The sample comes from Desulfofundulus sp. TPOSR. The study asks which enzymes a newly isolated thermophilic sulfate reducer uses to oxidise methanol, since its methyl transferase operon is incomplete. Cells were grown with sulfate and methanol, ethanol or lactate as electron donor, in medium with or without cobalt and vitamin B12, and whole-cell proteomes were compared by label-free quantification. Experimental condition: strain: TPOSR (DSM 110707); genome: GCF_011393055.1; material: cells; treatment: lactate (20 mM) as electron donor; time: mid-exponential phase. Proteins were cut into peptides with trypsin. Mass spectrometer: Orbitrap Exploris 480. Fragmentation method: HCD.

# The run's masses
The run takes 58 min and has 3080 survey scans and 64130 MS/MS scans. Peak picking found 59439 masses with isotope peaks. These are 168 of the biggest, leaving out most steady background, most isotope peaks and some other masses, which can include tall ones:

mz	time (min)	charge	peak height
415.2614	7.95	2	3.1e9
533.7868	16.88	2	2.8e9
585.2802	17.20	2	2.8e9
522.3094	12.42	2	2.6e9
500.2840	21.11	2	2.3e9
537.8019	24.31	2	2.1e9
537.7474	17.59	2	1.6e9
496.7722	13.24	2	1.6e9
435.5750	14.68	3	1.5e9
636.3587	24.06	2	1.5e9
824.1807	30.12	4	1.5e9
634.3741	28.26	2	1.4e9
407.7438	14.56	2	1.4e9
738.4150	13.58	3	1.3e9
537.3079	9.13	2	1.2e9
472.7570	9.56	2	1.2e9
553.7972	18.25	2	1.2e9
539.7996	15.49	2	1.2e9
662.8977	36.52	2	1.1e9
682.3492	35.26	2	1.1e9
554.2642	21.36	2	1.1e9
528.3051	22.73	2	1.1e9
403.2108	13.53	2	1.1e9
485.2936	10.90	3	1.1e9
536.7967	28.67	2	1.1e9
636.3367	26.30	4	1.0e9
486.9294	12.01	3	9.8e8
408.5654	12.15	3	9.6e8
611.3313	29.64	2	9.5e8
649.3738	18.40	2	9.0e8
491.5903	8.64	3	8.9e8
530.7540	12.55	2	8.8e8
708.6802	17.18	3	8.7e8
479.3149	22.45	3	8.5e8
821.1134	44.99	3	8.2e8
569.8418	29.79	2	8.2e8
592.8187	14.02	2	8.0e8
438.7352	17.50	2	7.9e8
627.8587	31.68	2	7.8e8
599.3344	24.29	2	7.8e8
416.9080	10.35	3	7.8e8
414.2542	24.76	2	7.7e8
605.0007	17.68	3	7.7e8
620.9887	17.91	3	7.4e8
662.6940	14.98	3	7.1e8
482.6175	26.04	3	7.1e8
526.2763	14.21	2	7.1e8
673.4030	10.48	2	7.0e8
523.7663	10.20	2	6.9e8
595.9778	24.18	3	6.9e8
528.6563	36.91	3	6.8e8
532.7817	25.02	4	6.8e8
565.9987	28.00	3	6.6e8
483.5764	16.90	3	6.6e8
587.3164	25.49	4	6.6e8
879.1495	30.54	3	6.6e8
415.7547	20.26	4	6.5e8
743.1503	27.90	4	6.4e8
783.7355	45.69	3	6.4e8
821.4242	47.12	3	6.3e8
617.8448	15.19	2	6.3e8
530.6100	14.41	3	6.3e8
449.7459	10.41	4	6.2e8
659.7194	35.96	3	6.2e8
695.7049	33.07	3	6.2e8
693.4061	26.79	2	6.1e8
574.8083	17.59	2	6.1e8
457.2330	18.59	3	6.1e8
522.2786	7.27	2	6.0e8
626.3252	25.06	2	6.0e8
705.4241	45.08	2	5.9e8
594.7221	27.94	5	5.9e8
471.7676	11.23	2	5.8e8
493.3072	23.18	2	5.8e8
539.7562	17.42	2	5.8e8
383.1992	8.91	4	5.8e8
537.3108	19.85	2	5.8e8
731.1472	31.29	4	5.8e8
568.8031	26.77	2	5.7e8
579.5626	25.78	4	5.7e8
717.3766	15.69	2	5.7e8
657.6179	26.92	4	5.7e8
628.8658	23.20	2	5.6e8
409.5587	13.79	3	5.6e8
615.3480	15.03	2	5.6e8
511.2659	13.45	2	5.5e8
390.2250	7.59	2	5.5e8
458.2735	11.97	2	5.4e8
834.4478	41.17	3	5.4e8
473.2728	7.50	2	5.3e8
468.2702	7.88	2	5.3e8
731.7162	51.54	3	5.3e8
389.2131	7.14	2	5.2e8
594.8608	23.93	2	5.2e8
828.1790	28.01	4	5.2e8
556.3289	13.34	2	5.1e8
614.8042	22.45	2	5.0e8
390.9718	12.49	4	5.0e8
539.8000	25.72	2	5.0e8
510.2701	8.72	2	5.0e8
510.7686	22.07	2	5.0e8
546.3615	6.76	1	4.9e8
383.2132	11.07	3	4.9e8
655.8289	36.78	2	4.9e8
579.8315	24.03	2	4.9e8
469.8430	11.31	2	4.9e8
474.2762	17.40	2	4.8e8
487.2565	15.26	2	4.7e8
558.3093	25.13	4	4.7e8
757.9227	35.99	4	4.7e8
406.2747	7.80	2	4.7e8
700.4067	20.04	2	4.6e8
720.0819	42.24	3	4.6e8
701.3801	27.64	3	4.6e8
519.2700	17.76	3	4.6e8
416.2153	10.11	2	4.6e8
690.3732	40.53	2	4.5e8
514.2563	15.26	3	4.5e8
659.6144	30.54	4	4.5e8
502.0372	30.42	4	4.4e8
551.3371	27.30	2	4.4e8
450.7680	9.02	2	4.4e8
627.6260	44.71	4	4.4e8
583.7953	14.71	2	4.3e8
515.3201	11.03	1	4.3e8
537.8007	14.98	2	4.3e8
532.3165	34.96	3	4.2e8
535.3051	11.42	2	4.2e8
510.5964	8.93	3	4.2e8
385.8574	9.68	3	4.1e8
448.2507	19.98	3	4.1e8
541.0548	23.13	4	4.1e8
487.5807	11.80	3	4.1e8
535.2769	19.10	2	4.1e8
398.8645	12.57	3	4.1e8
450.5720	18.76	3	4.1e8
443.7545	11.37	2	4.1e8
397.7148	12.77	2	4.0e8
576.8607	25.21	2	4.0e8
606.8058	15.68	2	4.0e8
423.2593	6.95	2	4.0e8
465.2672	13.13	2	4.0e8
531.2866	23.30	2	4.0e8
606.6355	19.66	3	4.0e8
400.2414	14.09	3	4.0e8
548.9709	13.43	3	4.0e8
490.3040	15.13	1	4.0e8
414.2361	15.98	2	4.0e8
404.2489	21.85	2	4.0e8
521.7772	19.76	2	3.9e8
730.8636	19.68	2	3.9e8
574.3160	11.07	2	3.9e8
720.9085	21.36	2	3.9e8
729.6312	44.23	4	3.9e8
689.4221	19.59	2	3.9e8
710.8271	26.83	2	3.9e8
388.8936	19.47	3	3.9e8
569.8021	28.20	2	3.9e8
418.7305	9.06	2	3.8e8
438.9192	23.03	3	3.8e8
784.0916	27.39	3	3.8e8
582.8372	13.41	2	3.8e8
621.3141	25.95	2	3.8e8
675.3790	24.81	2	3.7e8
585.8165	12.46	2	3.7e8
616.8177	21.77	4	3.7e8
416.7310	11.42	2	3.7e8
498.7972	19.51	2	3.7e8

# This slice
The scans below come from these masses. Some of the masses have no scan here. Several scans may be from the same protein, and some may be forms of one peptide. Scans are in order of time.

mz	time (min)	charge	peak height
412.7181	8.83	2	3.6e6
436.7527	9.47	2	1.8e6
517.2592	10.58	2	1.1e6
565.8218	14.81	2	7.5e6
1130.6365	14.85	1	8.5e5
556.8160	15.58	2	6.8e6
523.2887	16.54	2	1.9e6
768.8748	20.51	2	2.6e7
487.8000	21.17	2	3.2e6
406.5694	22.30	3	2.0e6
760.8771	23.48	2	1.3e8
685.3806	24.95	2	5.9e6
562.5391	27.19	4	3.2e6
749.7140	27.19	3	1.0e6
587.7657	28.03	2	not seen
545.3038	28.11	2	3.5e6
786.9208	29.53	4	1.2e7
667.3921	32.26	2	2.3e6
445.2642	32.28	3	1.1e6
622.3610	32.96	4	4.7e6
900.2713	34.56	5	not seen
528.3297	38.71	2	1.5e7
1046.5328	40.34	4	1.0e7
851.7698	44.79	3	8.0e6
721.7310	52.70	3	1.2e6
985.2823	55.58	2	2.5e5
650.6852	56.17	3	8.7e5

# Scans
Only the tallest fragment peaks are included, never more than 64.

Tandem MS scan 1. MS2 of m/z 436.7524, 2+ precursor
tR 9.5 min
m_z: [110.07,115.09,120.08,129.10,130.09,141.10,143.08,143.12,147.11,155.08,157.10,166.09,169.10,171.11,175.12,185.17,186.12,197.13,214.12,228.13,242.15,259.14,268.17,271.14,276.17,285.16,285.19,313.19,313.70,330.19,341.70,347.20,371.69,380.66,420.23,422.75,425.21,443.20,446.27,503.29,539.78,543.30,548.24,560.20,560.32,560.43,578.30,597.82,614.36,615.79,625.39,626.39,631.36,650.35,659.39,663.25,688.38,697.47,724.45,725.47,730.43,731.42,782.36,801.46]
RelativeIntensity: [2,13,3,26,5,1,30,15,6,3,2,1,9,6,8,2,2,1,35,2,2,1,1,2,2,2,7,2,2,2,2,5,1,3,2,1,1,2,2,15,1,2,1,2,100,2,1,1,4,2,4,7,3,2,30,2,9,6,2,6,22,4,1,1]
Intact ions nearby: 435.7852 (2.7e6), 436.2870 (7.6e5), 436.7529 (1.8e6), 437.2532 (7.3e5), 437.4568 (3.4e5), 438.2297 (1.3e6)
Ions assigned:
175.12: y1
276.17: y2
347.20: y3
446.27: y4
503.29: y5
560.32: y6
659.39: y7
330.19: y7++
730.43: y8
801.46: y9
143.08: b2
214.12: b3
313.19: b4
259.14: y2-NH3
115.09: a2
186.12: a3
285.19: a4
129.10: internal VG-CO
143.12: internal AV-CO
157.10: internal VG
171.11: internal AV
228.13: internal AVG
242.15: internal AAV
285.16: internal AVGG
Best hit: AAAVGGVATR
Estimated probability: 0.99

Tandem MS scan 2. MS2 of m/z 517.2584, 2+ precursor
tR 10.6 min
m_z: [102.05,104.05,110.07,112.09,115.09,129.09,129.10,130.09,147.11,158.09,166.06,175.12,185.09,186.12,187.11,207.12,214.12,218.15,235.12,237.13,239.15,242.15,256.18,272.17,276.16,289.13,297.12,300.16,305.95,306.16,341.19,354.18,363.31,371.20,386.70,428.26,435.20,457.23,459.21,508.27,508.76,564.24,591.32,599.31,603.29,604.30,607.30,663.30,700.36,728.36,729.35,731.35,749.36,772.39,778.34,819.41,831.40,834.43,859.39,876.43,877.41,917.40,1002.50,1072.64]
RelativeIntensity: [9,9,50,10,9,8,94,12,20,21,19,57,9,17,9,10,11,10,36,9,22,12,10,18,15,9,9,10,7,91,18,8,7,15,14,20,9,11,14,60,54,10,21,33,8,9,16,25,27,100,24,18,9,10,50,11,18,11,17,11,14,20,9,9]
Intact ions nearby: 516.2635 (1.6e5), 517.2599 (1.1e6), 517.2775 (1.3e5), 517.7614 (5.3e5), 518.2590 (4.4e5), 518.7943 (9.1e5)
Ions assigned:
175.12: y1
306.16: y2
435.20: y3
564.24: y4
663.30: y5
778.34: y6
256.18: b2
371.20: b3
599.31: b5
300.16: b5++
728.36: b6
859.39: b7
158.09: y1-NH3
289.13: y2-NH3
917.40: y7-NH3
459.21: y7-NH3++
239.15: b2-NH3
354.18: b3-NH3
700.36: a6
831.40: a7
102.05: imm E
104.05: imm M
112.09: imm R-NH3
Best hit: VRDVEEMR
Estimated probability: 0.99

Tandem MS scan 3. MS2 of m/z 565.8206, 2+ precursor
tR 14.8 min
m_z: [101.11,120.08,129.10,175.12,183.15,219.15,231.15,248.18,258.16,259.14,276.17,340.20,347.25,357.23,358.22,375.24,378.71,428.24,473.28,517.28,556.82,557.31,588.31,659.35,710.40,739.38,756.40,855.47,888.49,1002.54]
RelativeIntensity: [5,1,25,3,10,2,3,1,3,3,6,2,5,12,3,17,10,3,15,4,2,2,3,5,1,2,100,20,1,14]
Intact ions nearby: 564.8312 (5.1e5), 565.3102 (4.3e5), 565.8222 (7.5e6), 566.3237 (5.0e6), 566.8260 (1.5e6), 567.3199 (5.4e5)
Ions assigned:
175.12: y1
473.28: y5
588.31: y6
659.35: y7
756.40: y8
378.71: y8++
855.47: y9
428.24: y9++
1002.54: y10
276.17: b2
375.24: b3
739.38: y8-NH3
258.16: b2-H2O
259.14: b2-NH3
357.23: b3-H2O
358.22: b3-NH3
101.11: a1
248.18: a2
347.25: a3
556.82: precursor-H2O++
557.31: precursor-NH3++
120.08: imm F
Best hit: KFVPADGGLAR
Estimated probability: 0.99

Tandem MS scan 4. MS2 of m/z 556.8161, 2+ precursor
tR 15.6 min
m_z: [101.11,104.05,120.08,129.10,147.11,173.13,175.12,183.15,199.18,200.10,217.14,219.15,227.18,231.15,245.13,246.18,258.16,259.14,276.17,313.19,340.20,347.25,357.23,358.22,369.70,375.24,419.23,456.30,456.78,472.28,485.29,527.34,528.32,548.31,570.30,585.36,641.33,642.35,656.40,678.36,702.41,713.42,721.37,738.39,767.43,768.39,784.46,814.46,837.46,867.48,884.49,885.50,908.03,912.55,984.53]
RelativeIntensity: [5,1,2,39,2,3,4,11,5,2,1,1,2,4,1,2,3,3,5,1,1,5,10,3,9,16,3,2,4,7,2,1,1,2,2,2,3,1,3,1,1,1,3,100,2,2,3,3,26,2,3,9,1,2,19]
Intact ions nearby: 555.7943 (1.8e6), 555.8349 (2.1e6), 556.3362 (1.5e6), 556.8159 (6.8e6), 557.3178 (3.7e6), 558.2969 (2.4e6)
Against scan 3, the neutral mass is about 18.01 Da lighter. Shared peaks include that scan's b2, b3 and y1. Moved by the same mass, divided by the ion's charge: that scan's y6 to 570.30, y8 to 738.39, y8++ to 369.70, y9 to 837.46, y9++ to 419.23.
Ions assigned:
175.12: y1
570.30: y6
738.39: y8
369.70: y8++
837.46: y9
419.23: y9++
984.53: y10
276.17: b2
375.24: b3
867.48: b9
721.37: y8-NH3
258.16: b2-H2O
259.14: b2-NH3
357.23: b3-H2O
101.11: a1
347.25: a3
120.08: imm F
Best hit: KFVPAD[Dehydrated]GGLAR
Estimated probability: 0.85

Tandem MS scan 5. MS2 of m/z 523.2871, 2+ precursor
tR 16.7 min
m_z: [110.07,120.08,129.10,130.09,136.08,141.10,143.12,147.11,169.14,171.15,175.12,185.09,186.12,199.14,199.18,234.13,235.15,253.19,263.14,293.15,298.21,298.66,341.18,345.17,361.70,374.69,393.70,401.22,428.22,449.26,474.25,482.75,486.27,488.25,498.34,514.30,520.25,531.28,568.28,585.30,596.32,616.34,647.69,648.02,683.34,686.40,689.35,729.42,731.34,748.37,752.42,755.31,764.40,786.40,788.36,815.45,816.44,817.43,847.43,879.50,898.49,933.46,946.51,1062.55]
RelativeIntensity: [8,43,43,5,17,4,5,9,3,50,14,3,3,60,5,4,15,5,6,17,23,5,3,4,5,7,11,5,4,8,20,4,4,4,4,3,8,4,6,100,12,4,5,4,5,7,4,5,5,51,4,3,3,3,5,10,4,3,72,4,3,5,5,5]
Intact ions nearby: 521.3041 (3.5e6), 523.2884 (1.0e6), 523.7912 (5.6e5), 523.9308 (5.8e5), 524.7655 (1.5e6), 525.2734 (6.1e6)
Ions assigned:
175.12: y1
401.22: y3
488.25: y4
585.30: y5
293.15: y5++
748.37: y6
374.69: y6++
847.43: y7
946.51: y8
199.14: b2
298.21: b3
568.28: y5-NH3
731.34: y6-NH3
171.15: a2
185.09: internal PS
235.15: internal VY-CO
263.14: internal VY
136.08: imm Y
Best hit: VVVYPSPER
Estimated probability: 0.90

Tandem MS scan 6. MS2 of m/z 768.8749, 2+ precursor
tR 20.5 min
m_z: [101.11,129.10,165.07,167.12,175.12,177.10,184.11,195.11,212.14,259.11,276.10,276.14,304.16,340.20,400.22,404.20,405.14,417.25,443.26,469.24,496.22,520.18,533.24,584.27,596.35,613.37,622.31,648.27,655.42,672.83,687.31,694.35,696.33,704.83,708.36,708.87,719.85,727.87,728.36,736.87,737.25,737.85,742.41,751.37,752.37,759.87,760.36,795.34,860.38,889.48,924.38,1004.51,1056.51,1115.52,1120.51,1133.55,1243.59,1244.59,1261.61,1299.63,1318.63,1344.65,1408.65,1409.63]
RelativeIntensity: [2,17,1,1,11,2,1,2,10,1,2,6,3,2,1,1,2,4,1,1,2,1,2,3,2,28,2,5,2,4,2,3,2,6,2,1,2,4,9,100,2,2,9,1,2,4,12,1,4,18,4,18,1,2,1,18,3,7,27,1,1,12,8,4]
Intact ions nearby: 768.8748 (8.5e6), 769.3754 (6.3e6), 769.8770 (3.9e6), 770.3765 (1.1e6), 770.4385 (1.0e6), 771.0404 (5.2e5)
Ions assigned:
175.12: y1
304.16: y2
417.25: y3
613.37: y5
742.41: y6
889.48: y7
1004.51: y8
1133.55: y9
1261.61: y10
1408.65: y11
704.83: y11++
276.14: b2
404.20: b3
533.24: b4
648.27: b5
795.34: b6
924.38: b7
1120.51: b9
400.22: y3-NH3
596.35: y5-NH3
1243.59: y10-H2O
1244.59: y10-NH3
622.31: y10-H2O++
1344.65: y11-CH4SO
672.83: y11-CH4SO++
212.14: b2-CH4SO
259.11: b2-NH3
340.20: b3-CH4SO
469.24: b4-CH4SO
584.27: b5-CH4SO
860.38: b7-CH4SO
1056.51: b9-CH4SO
101.11: a1
736.87: precursor-CH4SO++
759.87: precursor-H2O++
760.36: precursor-NH3++
276.10: internal M[Oxidation]Q
Best hit: KM[Oxidation]QEDFEPVLER
Estimated probability: 0.99

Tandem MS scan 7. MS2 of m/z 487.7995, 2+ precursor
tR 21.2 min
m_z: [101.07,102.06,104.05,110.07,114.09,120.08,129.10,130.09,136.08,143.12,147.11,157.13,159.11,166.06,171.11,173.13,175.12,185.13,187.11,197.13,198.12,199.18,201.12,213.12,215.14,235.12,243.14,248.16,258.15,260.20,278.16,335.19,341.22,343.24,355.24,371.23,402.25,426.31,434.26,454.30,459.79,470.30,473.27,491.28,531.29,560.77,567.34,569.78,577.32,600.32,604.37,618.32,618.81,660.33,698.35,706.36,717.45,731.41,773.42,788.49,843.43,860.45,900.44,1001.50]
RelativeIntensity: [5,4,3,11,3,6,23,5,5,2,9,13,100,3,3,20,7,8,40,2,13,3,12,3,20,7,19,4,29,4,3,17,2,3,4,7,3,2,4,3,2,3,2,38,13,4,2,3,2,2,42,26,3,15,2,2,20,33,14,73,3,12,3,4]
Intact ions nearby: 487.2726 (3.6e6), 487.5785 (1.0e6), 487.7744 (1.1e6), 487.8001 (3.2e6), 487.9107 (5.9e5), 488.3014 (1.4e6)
Ions assigned:
147.11: y1
248.16: y2
335.19: y3
434.26: y4
491.28: y5
604.37: y6
717.45: y7
788.49: y8
187.11: b2
258.15: b3
371.23: b4
129.10: y1-H2O
130.09: y1-NH3
473.27: y5-H2O
159.11: a2
343.24: a4
143.12: internal VA-CO
157.13: internal AL-CO
171.11: internal VA
185.13: internal AL
355.24: internal ALIG
Best hit: SVALIGVSTK
Estimated probability: 0.99

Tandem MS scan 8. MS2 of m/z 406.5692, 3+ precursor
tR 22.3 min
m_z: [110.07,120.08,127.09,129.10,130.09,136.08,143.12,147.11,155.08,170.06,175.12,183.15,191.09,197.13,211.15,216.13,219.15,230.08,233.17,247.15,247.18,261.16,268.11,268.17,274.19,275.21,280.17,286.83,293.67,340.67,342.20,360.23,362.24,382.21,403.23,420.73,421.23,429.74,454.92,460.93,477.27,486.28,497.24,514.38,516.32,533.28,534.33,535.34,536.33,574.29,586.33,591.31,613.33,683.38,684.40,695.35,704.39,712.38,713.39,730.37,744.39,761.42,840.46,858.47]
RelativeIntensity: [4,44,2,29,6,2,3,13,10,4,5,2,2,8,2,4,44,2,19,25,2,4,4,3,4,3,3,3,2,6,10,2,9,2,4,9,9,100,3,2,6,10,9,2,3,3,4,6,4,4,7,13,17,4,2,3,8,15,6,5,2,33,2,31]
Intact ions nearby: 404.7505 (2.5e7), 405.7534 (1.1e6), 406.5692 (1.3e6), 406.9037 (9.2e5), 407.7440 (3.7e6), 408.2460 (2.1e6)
Ions assigned:
147.11: y1
275.21: y2
362.24: y3
477.27: y4
591.31: y5
704.39: y6
761.42: y7
858.47: y8
429.74: y8++
286.83: y8+++
486.28: y9++
247.15: b2
360.23: b3
129.10: y1-H2O
130.09: y1-NH3
574.29: y5-NH3
744.39: y7-NH3
840.46: y8-H2O
420.73: y8-H2O++
421.23: y8-NH3++
219.15: a2
127.09: internal PG-CO
155.08: internal PG
183.15: internal LP-CO
211.15: internal LP
216.13: internal SK
230.08: internal ND
233.17: internal FL-CO
261.16: internal FL
268.17: internal LPG
382.21: internal PGLN
497.24: internal PGLND
120.08: imm F
Best hit: VFLPGLNDSKK
Estimated probability: 0.99

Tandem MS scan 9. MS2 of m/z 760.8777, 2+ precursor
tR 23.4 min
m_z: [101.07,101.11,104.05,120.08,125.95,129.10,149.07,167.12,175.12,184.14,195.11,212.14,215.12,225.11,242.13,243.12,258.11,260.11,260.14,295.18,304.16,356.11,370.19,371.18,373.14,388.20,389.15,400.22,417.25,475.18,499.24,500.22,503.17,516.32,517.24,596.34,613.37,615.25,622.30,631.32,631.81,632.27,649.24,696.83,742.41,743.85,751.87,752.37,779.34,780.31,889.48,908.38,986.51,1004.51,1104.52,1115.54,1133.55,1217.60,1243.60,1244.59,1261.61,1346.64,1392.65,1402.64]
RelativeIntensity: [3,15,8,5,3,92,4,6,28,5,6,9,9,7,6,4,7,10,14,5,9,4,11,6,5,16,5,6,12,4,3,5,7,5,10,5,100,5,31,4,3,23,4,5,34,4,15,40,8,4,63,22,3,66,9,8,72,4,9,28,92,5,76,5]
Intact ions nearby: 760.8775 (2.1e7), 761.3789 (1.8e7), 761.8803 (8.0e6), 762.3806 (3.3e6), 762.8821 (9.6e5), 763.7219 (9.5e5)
Against scan 6, this peptide measures about 15.99 Da lighter. Shared peaks include scan 6's y2, y3, y5, y6, y7, y8, y9 and y10. Moved by the same mass: that scan's b2 to 260.14, b3 to 388.20, b4 to 517.24, b5 to 632.27, b6 to 779.34.
Ions assigned:
175.12: y1
304.16: y2
417.25: y3
516.32: y4
613.37: y5
742.41: y6
889.48: y7
1004.51: y8
1133.55: y9
1261.61: y10
631.32: y10++
1392.65: y11
696.83: y11++
260.14: b2
388.20: b3
517.24: b4
632.27: b5
779.34: b6
908.38: b7
1217.60: b10
1346.64: b11
400.22: y3-NH3
596.34: y5-NH3
986.51: y8-H2O
1115.54: y9-H2O
1243.60: y10-H2O
1244.59: y10-NH3
622.30: y10-H2O++
242.13: b2-H2O
243.12: b2-NH3
370.19: b3-H2O
371.18: b3-NH3
499.24: b4-H2O
500.22: b4-NH3
615.25: b5-NH3
101.11: a1
751.87: precursor-H2O++
752.37: precursor-NH3++
258.11: internal QE
260.11: internal MQ
373.14: internal QED
389.15: internal MQE
101.07: imm Q
104.05: imm M
120.08: imm F
Best hit: KMQEDFEPVLER
Estimated probability: 0.99

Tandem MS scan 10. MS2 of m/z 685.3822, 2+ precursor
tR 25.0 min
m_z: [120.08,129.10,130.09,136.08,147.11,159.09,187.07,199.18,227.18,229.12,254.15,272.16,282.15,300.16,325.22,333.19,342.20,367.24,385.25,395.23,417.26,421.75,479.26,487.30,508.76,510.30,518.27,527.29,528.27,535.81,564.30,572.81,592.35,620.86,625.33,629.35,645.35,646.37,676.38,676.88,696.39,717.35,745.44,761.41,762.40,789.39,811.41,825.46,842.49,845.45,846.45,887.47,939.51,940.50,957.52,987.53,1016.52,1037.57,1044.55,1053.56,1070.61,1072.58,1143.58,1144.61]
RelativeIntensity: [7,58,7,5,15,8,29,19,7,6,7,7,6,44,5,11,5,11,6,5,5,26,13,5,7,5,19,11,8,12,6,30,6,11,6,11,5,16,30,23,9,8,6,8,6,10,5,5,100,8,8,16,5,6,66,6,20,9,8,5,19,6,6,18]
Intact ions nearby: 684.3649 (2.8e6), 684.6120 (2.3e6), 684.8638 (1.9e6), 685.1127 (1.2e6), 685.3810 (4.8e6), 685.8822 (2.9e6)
Ions assigned:
147.11: y1
333.19: y2
518.27: y4
646.37: y5
745.44: y6
842.49: y7
421.75: y7++
957.52: y8
479.26: y8++
1070.61: y9
535.81: y9++
592.35: y10++
620.86: y11++
187.07: b2
300.16: b3
528.27: b5
1037.57: b10
129.10: y1-H2O
130.09: y1-NH3
825.46: y7-NH3
939.51: y8-H2O
940.50: y8-NH3
527.29: y9-NH3++
282.15: b3-H2O
395.23: b4-H2O
272.16: a3
199.18: internal LI-CO
227.18: internal LI
229.12: internal ID
325.22: internal PVK
342.20: internal LID
510.30: internal PVKGQ
696.39: internal PVKGQW
159.09: imm W
Best hit: EGLIDPVKGQWK
Estimated probability: 0.99

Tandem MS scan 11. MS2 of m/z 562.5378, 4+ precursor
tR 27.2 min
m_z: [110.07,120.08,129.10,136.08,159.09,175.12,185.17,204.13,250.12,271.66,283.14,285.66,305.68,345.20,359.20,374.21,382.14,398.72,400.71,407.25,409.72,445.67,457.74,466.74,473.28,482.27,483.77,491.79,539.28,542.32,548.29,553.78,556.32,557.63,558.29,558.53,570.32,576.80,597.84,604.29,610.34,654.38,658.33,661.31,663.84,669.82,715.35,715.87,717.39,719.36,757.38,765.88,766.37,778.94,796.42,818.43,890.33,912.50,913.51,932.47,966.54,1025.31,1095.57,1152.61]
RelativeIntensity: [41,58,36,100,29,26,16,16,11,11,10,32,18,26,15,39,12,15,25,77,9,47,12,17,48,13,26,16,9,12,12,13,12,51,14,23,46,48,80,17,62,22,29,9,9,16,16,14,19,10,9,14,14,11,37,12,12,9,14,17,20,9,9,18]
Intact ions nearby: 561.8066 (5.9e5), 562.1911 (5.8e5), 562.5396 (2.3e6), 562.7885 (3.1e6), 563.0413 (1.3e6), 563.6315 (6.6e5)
Ions assigned:
175.12: y1
374.21: y3
473.28: y4
610.34: y5
305.68: y5++
796.42: y6
398.72: y6++
966.54: y8
483.77: y8++
1095.57: y9
548.29: y9++
576.80: y10++
658.33: y11++
715.35: y12++
765.88: y13++
407.25: b3
204.13: b3++
570.32: b4
285.66: b4++
717.39: b5
359.20: b5++
818.43: b6
409.72: b6++
932.47: b7
466.74: b7++
669.82: b11++
539.28: y9-H2O++
400.71: b6-H2O++
457.74: b7-H2O++
542.32: a4
558.29: precursor-NH3++++
110.07: imm H
120.08: imm F
136.08: imm Y
159.09: imm W
558.53: precursor-NH3++++ M+1
Best hit: RIHYFTNYGEGLWHVAQR
Estimated probability: 0.99

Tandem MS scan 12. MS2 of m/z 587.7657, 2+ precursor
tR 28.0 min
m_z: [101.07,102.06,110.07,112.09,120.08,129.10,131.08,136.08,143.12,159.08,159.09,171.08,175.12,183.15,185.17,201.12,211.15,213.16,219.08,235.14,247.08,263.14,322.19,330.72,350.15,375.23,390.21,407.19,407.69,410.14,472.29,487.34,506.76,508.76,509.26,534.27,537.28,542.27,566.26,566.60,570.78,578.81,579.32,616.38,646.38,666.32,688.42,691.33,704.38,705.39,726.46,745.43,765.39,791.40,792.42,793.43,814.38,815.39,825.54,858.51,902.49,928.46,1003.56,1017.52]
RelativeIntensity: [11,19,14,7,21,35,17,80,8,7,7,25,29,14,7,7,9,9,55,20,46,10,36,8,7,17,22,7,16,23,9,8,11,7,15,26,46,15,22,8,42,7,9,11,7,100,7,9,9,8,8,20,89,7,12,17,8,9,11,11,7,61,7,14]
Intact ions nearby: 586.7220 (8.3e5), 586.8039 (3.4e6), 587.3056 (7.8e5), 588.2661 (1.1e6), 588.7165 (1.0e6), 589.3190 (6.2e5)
Ions assigned:
175.12: y1
390.21: y4
537.28: y5
666.32: y6
765.39: y7
928.46: y8
247.08: b2
410.14: b3
219.08: a2
131.08: internal GT-CO
159.08: internal GT
235.14: internal YV-CO
263.14: internal YV
102.06: imm E
112.09: imm R-NH3
120.08: imm F
136.08: imm Y
Best hit: DMYVEFGGTR
Estimated probability: 0.99

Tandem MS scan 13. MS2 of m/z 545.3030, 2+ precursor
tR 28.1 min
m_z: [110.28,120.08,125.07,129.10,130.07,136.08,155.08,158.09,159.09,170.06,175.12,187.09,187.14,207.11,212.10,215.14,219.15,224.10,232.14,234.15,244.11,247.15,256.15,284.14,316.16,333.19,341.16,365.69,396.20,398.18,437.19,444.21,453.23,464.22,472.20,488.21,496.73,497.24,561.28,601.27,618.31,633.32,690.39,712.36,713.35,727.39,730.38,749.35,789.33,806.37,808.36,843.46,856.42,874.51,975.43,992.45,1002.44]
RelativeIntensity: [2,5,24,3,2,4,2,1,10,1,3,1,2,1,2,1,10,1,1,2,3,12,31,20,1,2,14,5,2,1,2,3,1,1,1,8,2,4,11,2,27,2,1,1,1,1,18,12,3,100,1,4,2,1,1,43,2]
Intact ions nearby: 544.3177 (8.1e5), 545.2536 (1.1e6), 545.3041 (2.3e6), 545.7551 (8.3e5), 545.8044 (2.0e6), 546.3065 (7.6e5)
Compared with scan 8, this peptide measures about 128.09 Da lighter. Recurring here: scan 8's b2. Shifted by that mass, divided by the ion's charge: scan 8's y3 to 234.15 (y2 here), y7 to 633.32 (y6 here), y8 to 730.38 (y7 here), y8++ to 365.69 (y7++ here).
Ions assigned:
234.15: y2
633.32: y6
730.38: y7
365.69: y7++
843.46: y8
247.15: b2
129.10: y1-H2O
712.36: y7-H2O
713.35: y7-NH3
219.15: a2
120.08: imm F
Best hit: VFLPGLNDSK
Estimated probability: 0.90

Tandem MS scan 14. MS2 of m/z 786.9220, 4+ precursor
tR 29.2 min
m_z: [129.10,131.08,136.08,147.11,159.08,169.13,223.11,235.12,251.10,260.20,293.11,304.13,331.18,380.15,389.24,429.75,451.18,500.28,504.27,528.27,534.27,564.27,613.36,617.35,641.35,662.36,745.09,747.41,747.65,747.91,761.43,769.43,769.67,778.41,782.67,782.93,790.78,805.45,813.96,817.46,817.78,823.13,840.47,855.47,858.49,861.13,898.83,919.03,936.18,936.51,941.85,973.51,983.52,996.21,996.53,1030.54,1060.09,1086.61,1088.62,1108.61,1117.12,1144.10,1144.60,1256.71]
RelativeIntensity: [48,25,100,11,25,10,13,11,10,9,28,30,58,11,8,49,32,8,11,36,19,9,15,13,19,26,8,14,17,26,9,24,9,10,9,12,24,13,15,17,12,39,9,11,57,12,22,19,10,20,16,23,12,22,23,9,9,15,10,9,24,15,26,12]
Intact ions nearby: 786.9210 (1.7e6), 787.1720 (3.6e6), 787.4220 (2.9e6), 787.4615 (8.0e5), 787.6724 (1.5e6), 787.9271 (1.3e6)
Ions assigned:
147.11: y1
534.27: y4
662.36: y5
761.43: y6
858.49: y7
429.75: y7++
973.51: y8
1086.61: y9
1256.71: y11
500.28: y13+++
813.96: y14++
919.03: y16++
1088.62: y19++
1117.12: y20++
745.09: y20+++
790.78: y21+++
823.13: y22+++
861.13: y23+++
898.83: y24+++
941.85: y25+++
996.21: y26+++
747.41: y26++++
159.08: b2
451.18: b4
564.27: b5
1144.10: b21++
129.10: y1-H2O
331.18: y2-H2O
805.45: y14-NH3++
1108.61: y20-NH3++
304.13: b3-H2O
131.08: a2
782.67: precursor-NH3++++
223.11: internal SY-CO
235.12: internal PH
251.10: internal SY
293.11: internal YE
380.15: internal SYE
136.08: imm Y
747.65: y26++++ M+1
747.91: y26++++ M+2
Best hit: ASYEINPHGPNQPIKLEGLIDPVKGQW[Oxidation]K
Estimated probability: 0.75

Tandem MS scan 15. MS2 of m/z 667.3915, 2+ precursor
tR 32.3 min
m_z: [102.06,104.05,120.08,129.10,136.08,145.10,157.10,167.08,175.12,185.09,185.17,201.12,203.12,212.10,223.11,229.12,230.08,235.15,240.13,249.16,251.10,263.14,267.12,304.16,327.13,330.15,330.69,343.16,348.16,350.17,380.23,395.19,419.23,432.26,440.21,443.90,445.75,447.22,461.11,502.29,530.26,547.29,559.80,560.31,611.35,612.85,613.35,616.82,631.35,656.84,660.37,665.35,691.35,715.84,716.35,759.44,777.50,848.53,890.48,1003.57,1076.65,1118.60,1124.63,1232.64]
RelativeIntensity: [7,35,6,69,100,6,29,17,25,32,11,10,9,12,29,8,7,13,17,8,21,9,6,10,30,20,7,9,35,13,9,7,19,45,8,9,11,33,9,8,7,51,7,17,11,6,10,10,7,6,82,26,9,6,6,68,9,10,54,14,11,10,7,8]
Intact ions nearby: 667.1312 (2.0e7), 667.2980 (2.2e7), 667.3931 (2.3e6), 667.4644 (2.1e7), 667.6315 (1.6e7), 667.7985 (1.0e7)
Ions assigned:
777.50: y7
848.53: y8
1076.65: y10
129.10: y1-H2O
201.12: y2-NH3
240.13: b2-H2O
102.06: a1
120.08: imm F
Best hit: EKDLALFVSLAK
Estimated probability: 0.90

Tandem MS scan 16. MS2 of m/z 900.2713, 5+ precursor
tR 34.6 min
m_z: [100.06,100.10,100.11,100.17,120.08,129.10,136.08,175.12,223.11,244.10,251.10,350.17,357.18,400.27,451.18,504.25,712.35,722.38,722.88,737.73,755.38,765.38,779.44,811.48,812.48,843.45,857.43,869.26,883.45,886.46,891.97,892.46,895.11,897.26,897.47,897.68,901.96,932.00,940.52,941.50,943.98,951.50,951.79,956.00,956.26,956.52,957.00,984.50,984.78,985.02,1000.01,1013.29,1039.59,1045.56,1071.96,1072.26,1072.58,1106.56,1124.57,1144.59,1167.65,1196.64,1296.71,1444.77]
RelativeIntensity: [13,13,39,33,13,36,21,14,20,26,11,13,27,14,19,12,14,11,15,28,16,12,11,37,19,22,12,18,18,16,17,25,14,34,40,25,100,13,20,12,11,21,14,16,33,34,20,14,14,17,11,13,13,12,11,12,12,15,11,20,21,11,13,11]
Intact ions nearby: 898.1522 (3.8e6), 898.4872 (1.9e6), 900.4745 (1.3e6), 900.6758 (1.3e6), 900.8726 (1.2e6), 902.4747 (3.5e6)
Ions assigned:
175.12: y1
504.25: y4
712.35: y6
943.98: y16++
737.73: y19+++
451.18: b4
120.08: imm F
136.08: imm Y
Best hit: ASYEINPHGPNQPIKLEGLIDPVKGQWKSVNEFVHANSQR
Estimated probability: 0.60

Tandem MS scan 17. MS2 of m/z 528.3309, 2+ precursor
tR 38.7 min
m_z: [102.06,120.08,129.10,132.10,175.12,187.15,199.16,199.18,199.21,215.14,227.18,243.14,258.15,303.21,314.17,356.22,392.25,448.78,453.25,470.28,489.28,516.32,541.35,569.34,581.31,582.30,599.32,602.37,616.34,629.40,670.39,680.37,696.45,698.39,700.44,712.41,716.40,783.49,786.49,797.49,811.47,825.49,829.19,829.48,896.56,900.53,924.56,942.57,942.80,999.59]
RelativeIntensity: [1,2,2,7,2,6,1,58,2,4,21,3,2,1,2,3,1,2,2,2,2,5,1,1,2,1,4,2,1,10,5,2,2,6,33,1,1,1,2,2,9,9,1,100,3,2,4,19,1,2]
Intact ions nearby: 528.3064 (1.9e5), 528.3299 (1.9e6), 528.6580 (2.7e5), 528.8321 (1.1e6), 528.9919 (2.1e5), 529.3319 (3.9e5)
Ions assigned:
132.10: y1
516.32: y4
629.40: y5
700.44: y6
829.48: y7
942.57: y8
227.18: b2
356.22: b3
696.45: b6
825.49: b7
924.56: b8
811.47: y7-H2O
199.18: a2
797.49: a7
896.56: a8
243.14: internal LE
314.17: internal LEA
102.06: imm E
Best hit: LLEALREVL
Estimated probability: 0.99
Probable second peptide in the scan: TLTGVLVNAIIGEKR [z=3] - y1 175.12, b2 215.14, y2 303.21, y4 489.28, y5 602.37, y7 786.49, y8 900.53, y9 999.59

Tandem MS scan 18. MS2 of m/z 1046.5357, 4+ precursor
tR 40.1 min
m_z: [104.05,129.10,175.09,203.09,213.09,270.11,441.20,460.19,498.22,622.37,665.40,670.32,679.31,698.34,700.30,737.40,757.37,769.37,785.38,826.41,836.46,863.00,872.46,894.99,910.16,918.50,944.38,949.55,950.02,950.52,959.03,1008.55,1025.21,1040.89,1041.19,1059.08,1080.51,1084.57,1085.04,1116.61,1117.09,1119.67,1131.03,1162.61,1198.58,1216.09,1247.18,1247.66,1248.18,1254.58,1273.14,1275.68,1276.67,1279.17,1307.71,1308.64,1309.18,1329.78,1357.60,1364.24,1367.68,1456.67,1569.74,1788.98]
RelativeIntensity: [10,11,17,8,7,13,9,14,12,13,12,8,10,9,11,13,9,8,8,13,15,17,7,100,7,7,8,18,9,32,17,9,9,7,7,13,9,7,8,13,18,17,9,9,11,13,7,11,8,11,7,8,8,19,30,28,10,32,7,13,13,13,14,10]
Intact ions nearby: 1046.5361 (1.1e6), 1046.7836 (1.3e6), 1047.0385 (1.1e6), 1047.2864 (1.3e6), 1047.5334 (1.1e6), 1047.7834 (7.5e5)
Ions assigned:
622.37: y5
737.40: y6
836.46: y7
949.55: y8
1119.67: y10
1329.78: y12
665.40: y12++
1788.98: y17
894.99: y17++
959.03: y18++
129.10: y1-H2O
863.00: y17-CH4SO++
950.02: y18-H2O++
950.52: y18-NH3++
270.11: internal GPD
441.20: internal PDEV
460.19: internal PGSAM[Oxidation]
104.05: imm M
Best hit: MVGPDEVEDGKVEVIGPDIDTAQPGSAM[Oxidation]PLGIIVDVYGRK
Estimated probability: 0.60

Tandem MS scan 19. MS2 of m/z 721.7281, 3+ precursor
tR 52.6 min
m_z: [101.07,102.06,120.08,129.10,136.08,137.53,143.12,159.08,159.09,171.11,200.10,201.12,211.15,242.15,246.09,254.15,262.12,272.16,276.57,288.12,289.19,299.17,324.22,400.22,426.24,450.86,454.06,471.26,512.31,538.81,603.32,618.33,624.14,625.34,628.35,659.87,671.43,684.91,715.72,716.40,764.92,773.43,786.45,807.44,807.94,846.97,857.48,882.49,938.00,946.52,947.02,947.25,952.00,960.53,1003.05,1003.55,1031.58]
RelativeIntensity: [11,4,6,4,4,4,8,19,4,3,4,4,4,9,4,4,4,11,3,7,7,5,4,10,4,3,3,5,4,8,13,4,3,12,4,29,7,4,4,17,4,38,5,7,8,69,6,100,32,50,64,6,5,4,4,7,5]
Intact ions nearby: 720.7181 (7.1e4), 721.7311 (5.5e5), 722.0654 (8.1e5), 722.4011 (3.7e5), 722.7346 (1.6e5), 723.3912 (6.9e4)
Ions assigned:
538.81: y10++
603.32: y11++
659.87: y12++
716.40: y13++
773.43: y14++
846.97: y15++
882.49: y16++
946.52: y17++
1003.05: y18++
1031.58: y19++
159.08: b2
272.16: b3
400.22: b4
471.26: b5
618.33: b6
764.92: y14-NH3++
938.00: y17-NH3++
254.15: b3-H2O
143.12: internal GL-CO
171.11: internal GL
200.10: internal QA
242.15: internal LQ
262.12: internal FN
299.17: internal GLQ
101.07: imm Q
102.06: imm E
120.08: imm F
136.08: imm Y
947.02: y17++ M+1
1003.55: y18++ M+1
Best hit: TGLQAFNILEQVLAGGYRGR
Estimated probability: 0.99

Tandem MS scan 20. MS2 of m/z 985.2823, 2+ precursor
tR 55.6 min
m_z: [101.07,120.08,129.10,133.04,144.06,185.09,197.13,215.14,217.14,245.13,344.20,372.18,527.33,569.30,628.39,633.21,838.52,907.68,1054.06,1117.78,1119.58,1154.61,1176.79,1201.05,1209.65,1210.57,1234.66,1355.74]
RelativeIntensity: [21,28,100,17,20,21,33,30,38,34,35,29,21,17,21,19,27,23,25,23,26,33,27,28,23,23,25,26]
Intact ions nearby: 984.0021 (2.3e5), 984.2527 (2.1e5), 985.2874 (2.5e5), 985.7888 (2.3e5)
Ions assigned: nothing assigned
Best hit: unassigned

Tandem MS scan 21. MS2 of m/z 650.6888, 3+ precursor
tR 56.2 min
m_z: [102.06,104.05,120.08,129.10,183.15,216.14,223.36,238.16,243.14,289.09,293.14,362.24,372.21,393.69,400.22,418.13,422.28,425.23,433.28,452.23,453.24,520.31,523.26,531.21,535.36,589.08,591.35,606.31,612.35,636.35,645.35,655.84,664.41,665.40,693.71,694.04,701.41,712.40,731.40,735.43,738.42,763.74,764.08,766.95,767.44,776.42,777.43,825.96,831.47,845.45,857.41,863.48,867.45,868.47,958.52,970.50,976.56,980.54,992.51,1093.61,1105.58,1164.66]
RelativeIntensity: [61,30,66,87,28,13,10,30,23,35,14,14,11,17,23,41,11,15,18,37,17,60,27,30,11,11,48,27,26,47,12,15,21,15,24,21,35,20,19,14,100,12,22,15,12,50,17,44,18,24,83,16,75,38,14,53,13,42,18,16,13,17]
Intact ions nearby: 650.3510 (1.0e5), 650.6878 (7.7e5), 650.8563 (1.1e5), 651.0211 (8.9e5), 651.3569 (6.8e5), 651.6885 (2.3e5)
Ions assigned:
452.23: y4
523.26: y5
636.35: y6
735.43: y7
863.48: y8
992.51: y9
1105.58: y10
400.22: b4
845.45: b8
958.52: b9
731.40: y13-H2O++
453.24: b5-H2O
102.06: imm E
120.08: imm F
Best hit: TGLQAFNILEQVLAGGYR
Estimated probability: 0.90

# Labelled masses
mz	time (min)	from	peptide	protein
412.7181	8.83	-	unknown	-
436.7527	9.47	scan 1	AAAVGGVATR	Nicotinate-nucleotide pyrophosphorylase (A0A6N7IRS5)
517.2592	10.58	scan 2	VRDVEEMR	Acetyltransferase (A0A1M6BBU5)
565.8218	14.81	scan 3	KFVPADGGLAR	CO-methylating acetyl-CoA synthase (A0A1M6DN89)
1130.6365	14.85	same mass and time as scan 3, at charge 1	KFVPADGGLAR	CO-methylating acetyl-CoA synthase (A0A1M6DN89)
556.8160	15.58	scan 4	KFVPAD[Dehydrated]GGLAR	CO-methylating acetyl-CoA synthase (A0A1M6DN89)
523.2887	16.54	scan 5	VVVYPSPER	Acetyltransferase (A0A1M6BBU5)
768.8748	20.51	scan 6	KM[Oxidation]QEDFEPVLER	CO-methylating acetyl-CoA synthase (A0A1M6DN89)
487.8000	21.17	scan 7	SVALIGVSTK	Acetyltransferase (A0A1M6BBU5)
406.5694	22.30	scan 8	VFLPGLNDSKK	rnhB
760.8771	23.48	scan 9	KMQEDFEPVLER	CO-methylating acetyl-CoA synthase (A0A1M6DN89)
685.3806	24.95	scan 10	EGLIDPVKGQWK	CO-methylating acetyl-CoA synthase (A0A1M6DN89)
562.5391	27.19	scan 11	RIHYFTNYGEGLWHVAQR	CO-methylating acetyl-CoA synthase (A0A1M6DN89)
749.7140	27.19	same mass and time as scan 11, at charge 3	RIHYFTNYGEGLWHVAQR	CO-methylating acetyl-CoA synthase (A0A1M6DN89)
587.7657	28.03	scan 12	DMYVEFGGTR	CO-methylating acetyl-CoA synthase (A0A1M6DN89)
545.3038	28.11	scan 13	VFLPGLNDSK	rnhB
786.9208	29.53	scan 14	ASYEINPHGPNQPIKLEGLIDPVKGQW[Oxidation]K (uncertain)	CO-methylating acetyl-CoA synthase (A0A1M6DN89), if the peptide is right
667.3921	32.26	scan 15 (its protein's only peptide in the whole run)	EKDLALFVSLAK	fliP (rests on one peptide)
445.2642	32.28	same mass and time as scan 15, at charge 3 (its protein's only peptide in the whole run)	EKDLALFVSLAK	fliP (rests on one peptide)
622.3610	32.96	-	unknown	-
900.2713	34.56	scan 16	ASYEINPHGPNQPIKLEGLIDPVKGQWKSVNEFVHANSQR (uncertain)	CO-methylating acetyl-CoA synthase (A0A1M6DN89), if the peptide is right
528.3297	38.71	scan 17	LLEALREVL	threonine-phosphate decarboxylase (A0A1M6BB02)
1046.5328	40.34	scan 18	MVGPDEVEDGKVEVIGPDIDTAQPGSAM[Oxidation]PLGIIVDVYGRK (uncertain)	CO-methylating acetyl-CoA synthase (A0A1M6DN89), if the peptide is right
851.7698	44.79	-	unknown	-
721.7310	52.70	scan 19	TGLQAFNILEQVLAGGYRGR	Acetyltransferase (A0A1M6BBU5)
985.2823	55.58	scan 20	unknown	-
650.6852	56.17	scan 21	TGLQAFNILEQVLAGGYR	Acetyltransferase (A0A1M6BBU5)

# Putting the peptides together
- Scans 2, 5, 7, 19 and 21: 5 peptides of Acetyltransferase (SAMN02745219_00380, A0A1M6BBU5, Desulfofundulus thermosubterraneus). These scans cover residues 33-62, 294-301 and 454-462 of its 722 residues.
- Scans 3, 4, 6, 9, 10, 11 and 12: 5 peptides of CO-methylating acetyl-CoA synthase (SAMN02745219_00980, A0A1M6DN89, Desulfofundulus thermosubterraneus). These scans cover residues 340-349, 397-426, 557-568 and 659-669 of its 732 residues. Scans 14, 16 and 18 may belong here too.
- Scans 8 and 13: 2 peptides of Ribonuclease HII (rnhB, A0A1M6KV84, Desulfofundulus thermosubterraneus). These scans cover residues 48-58 of its 201 residues.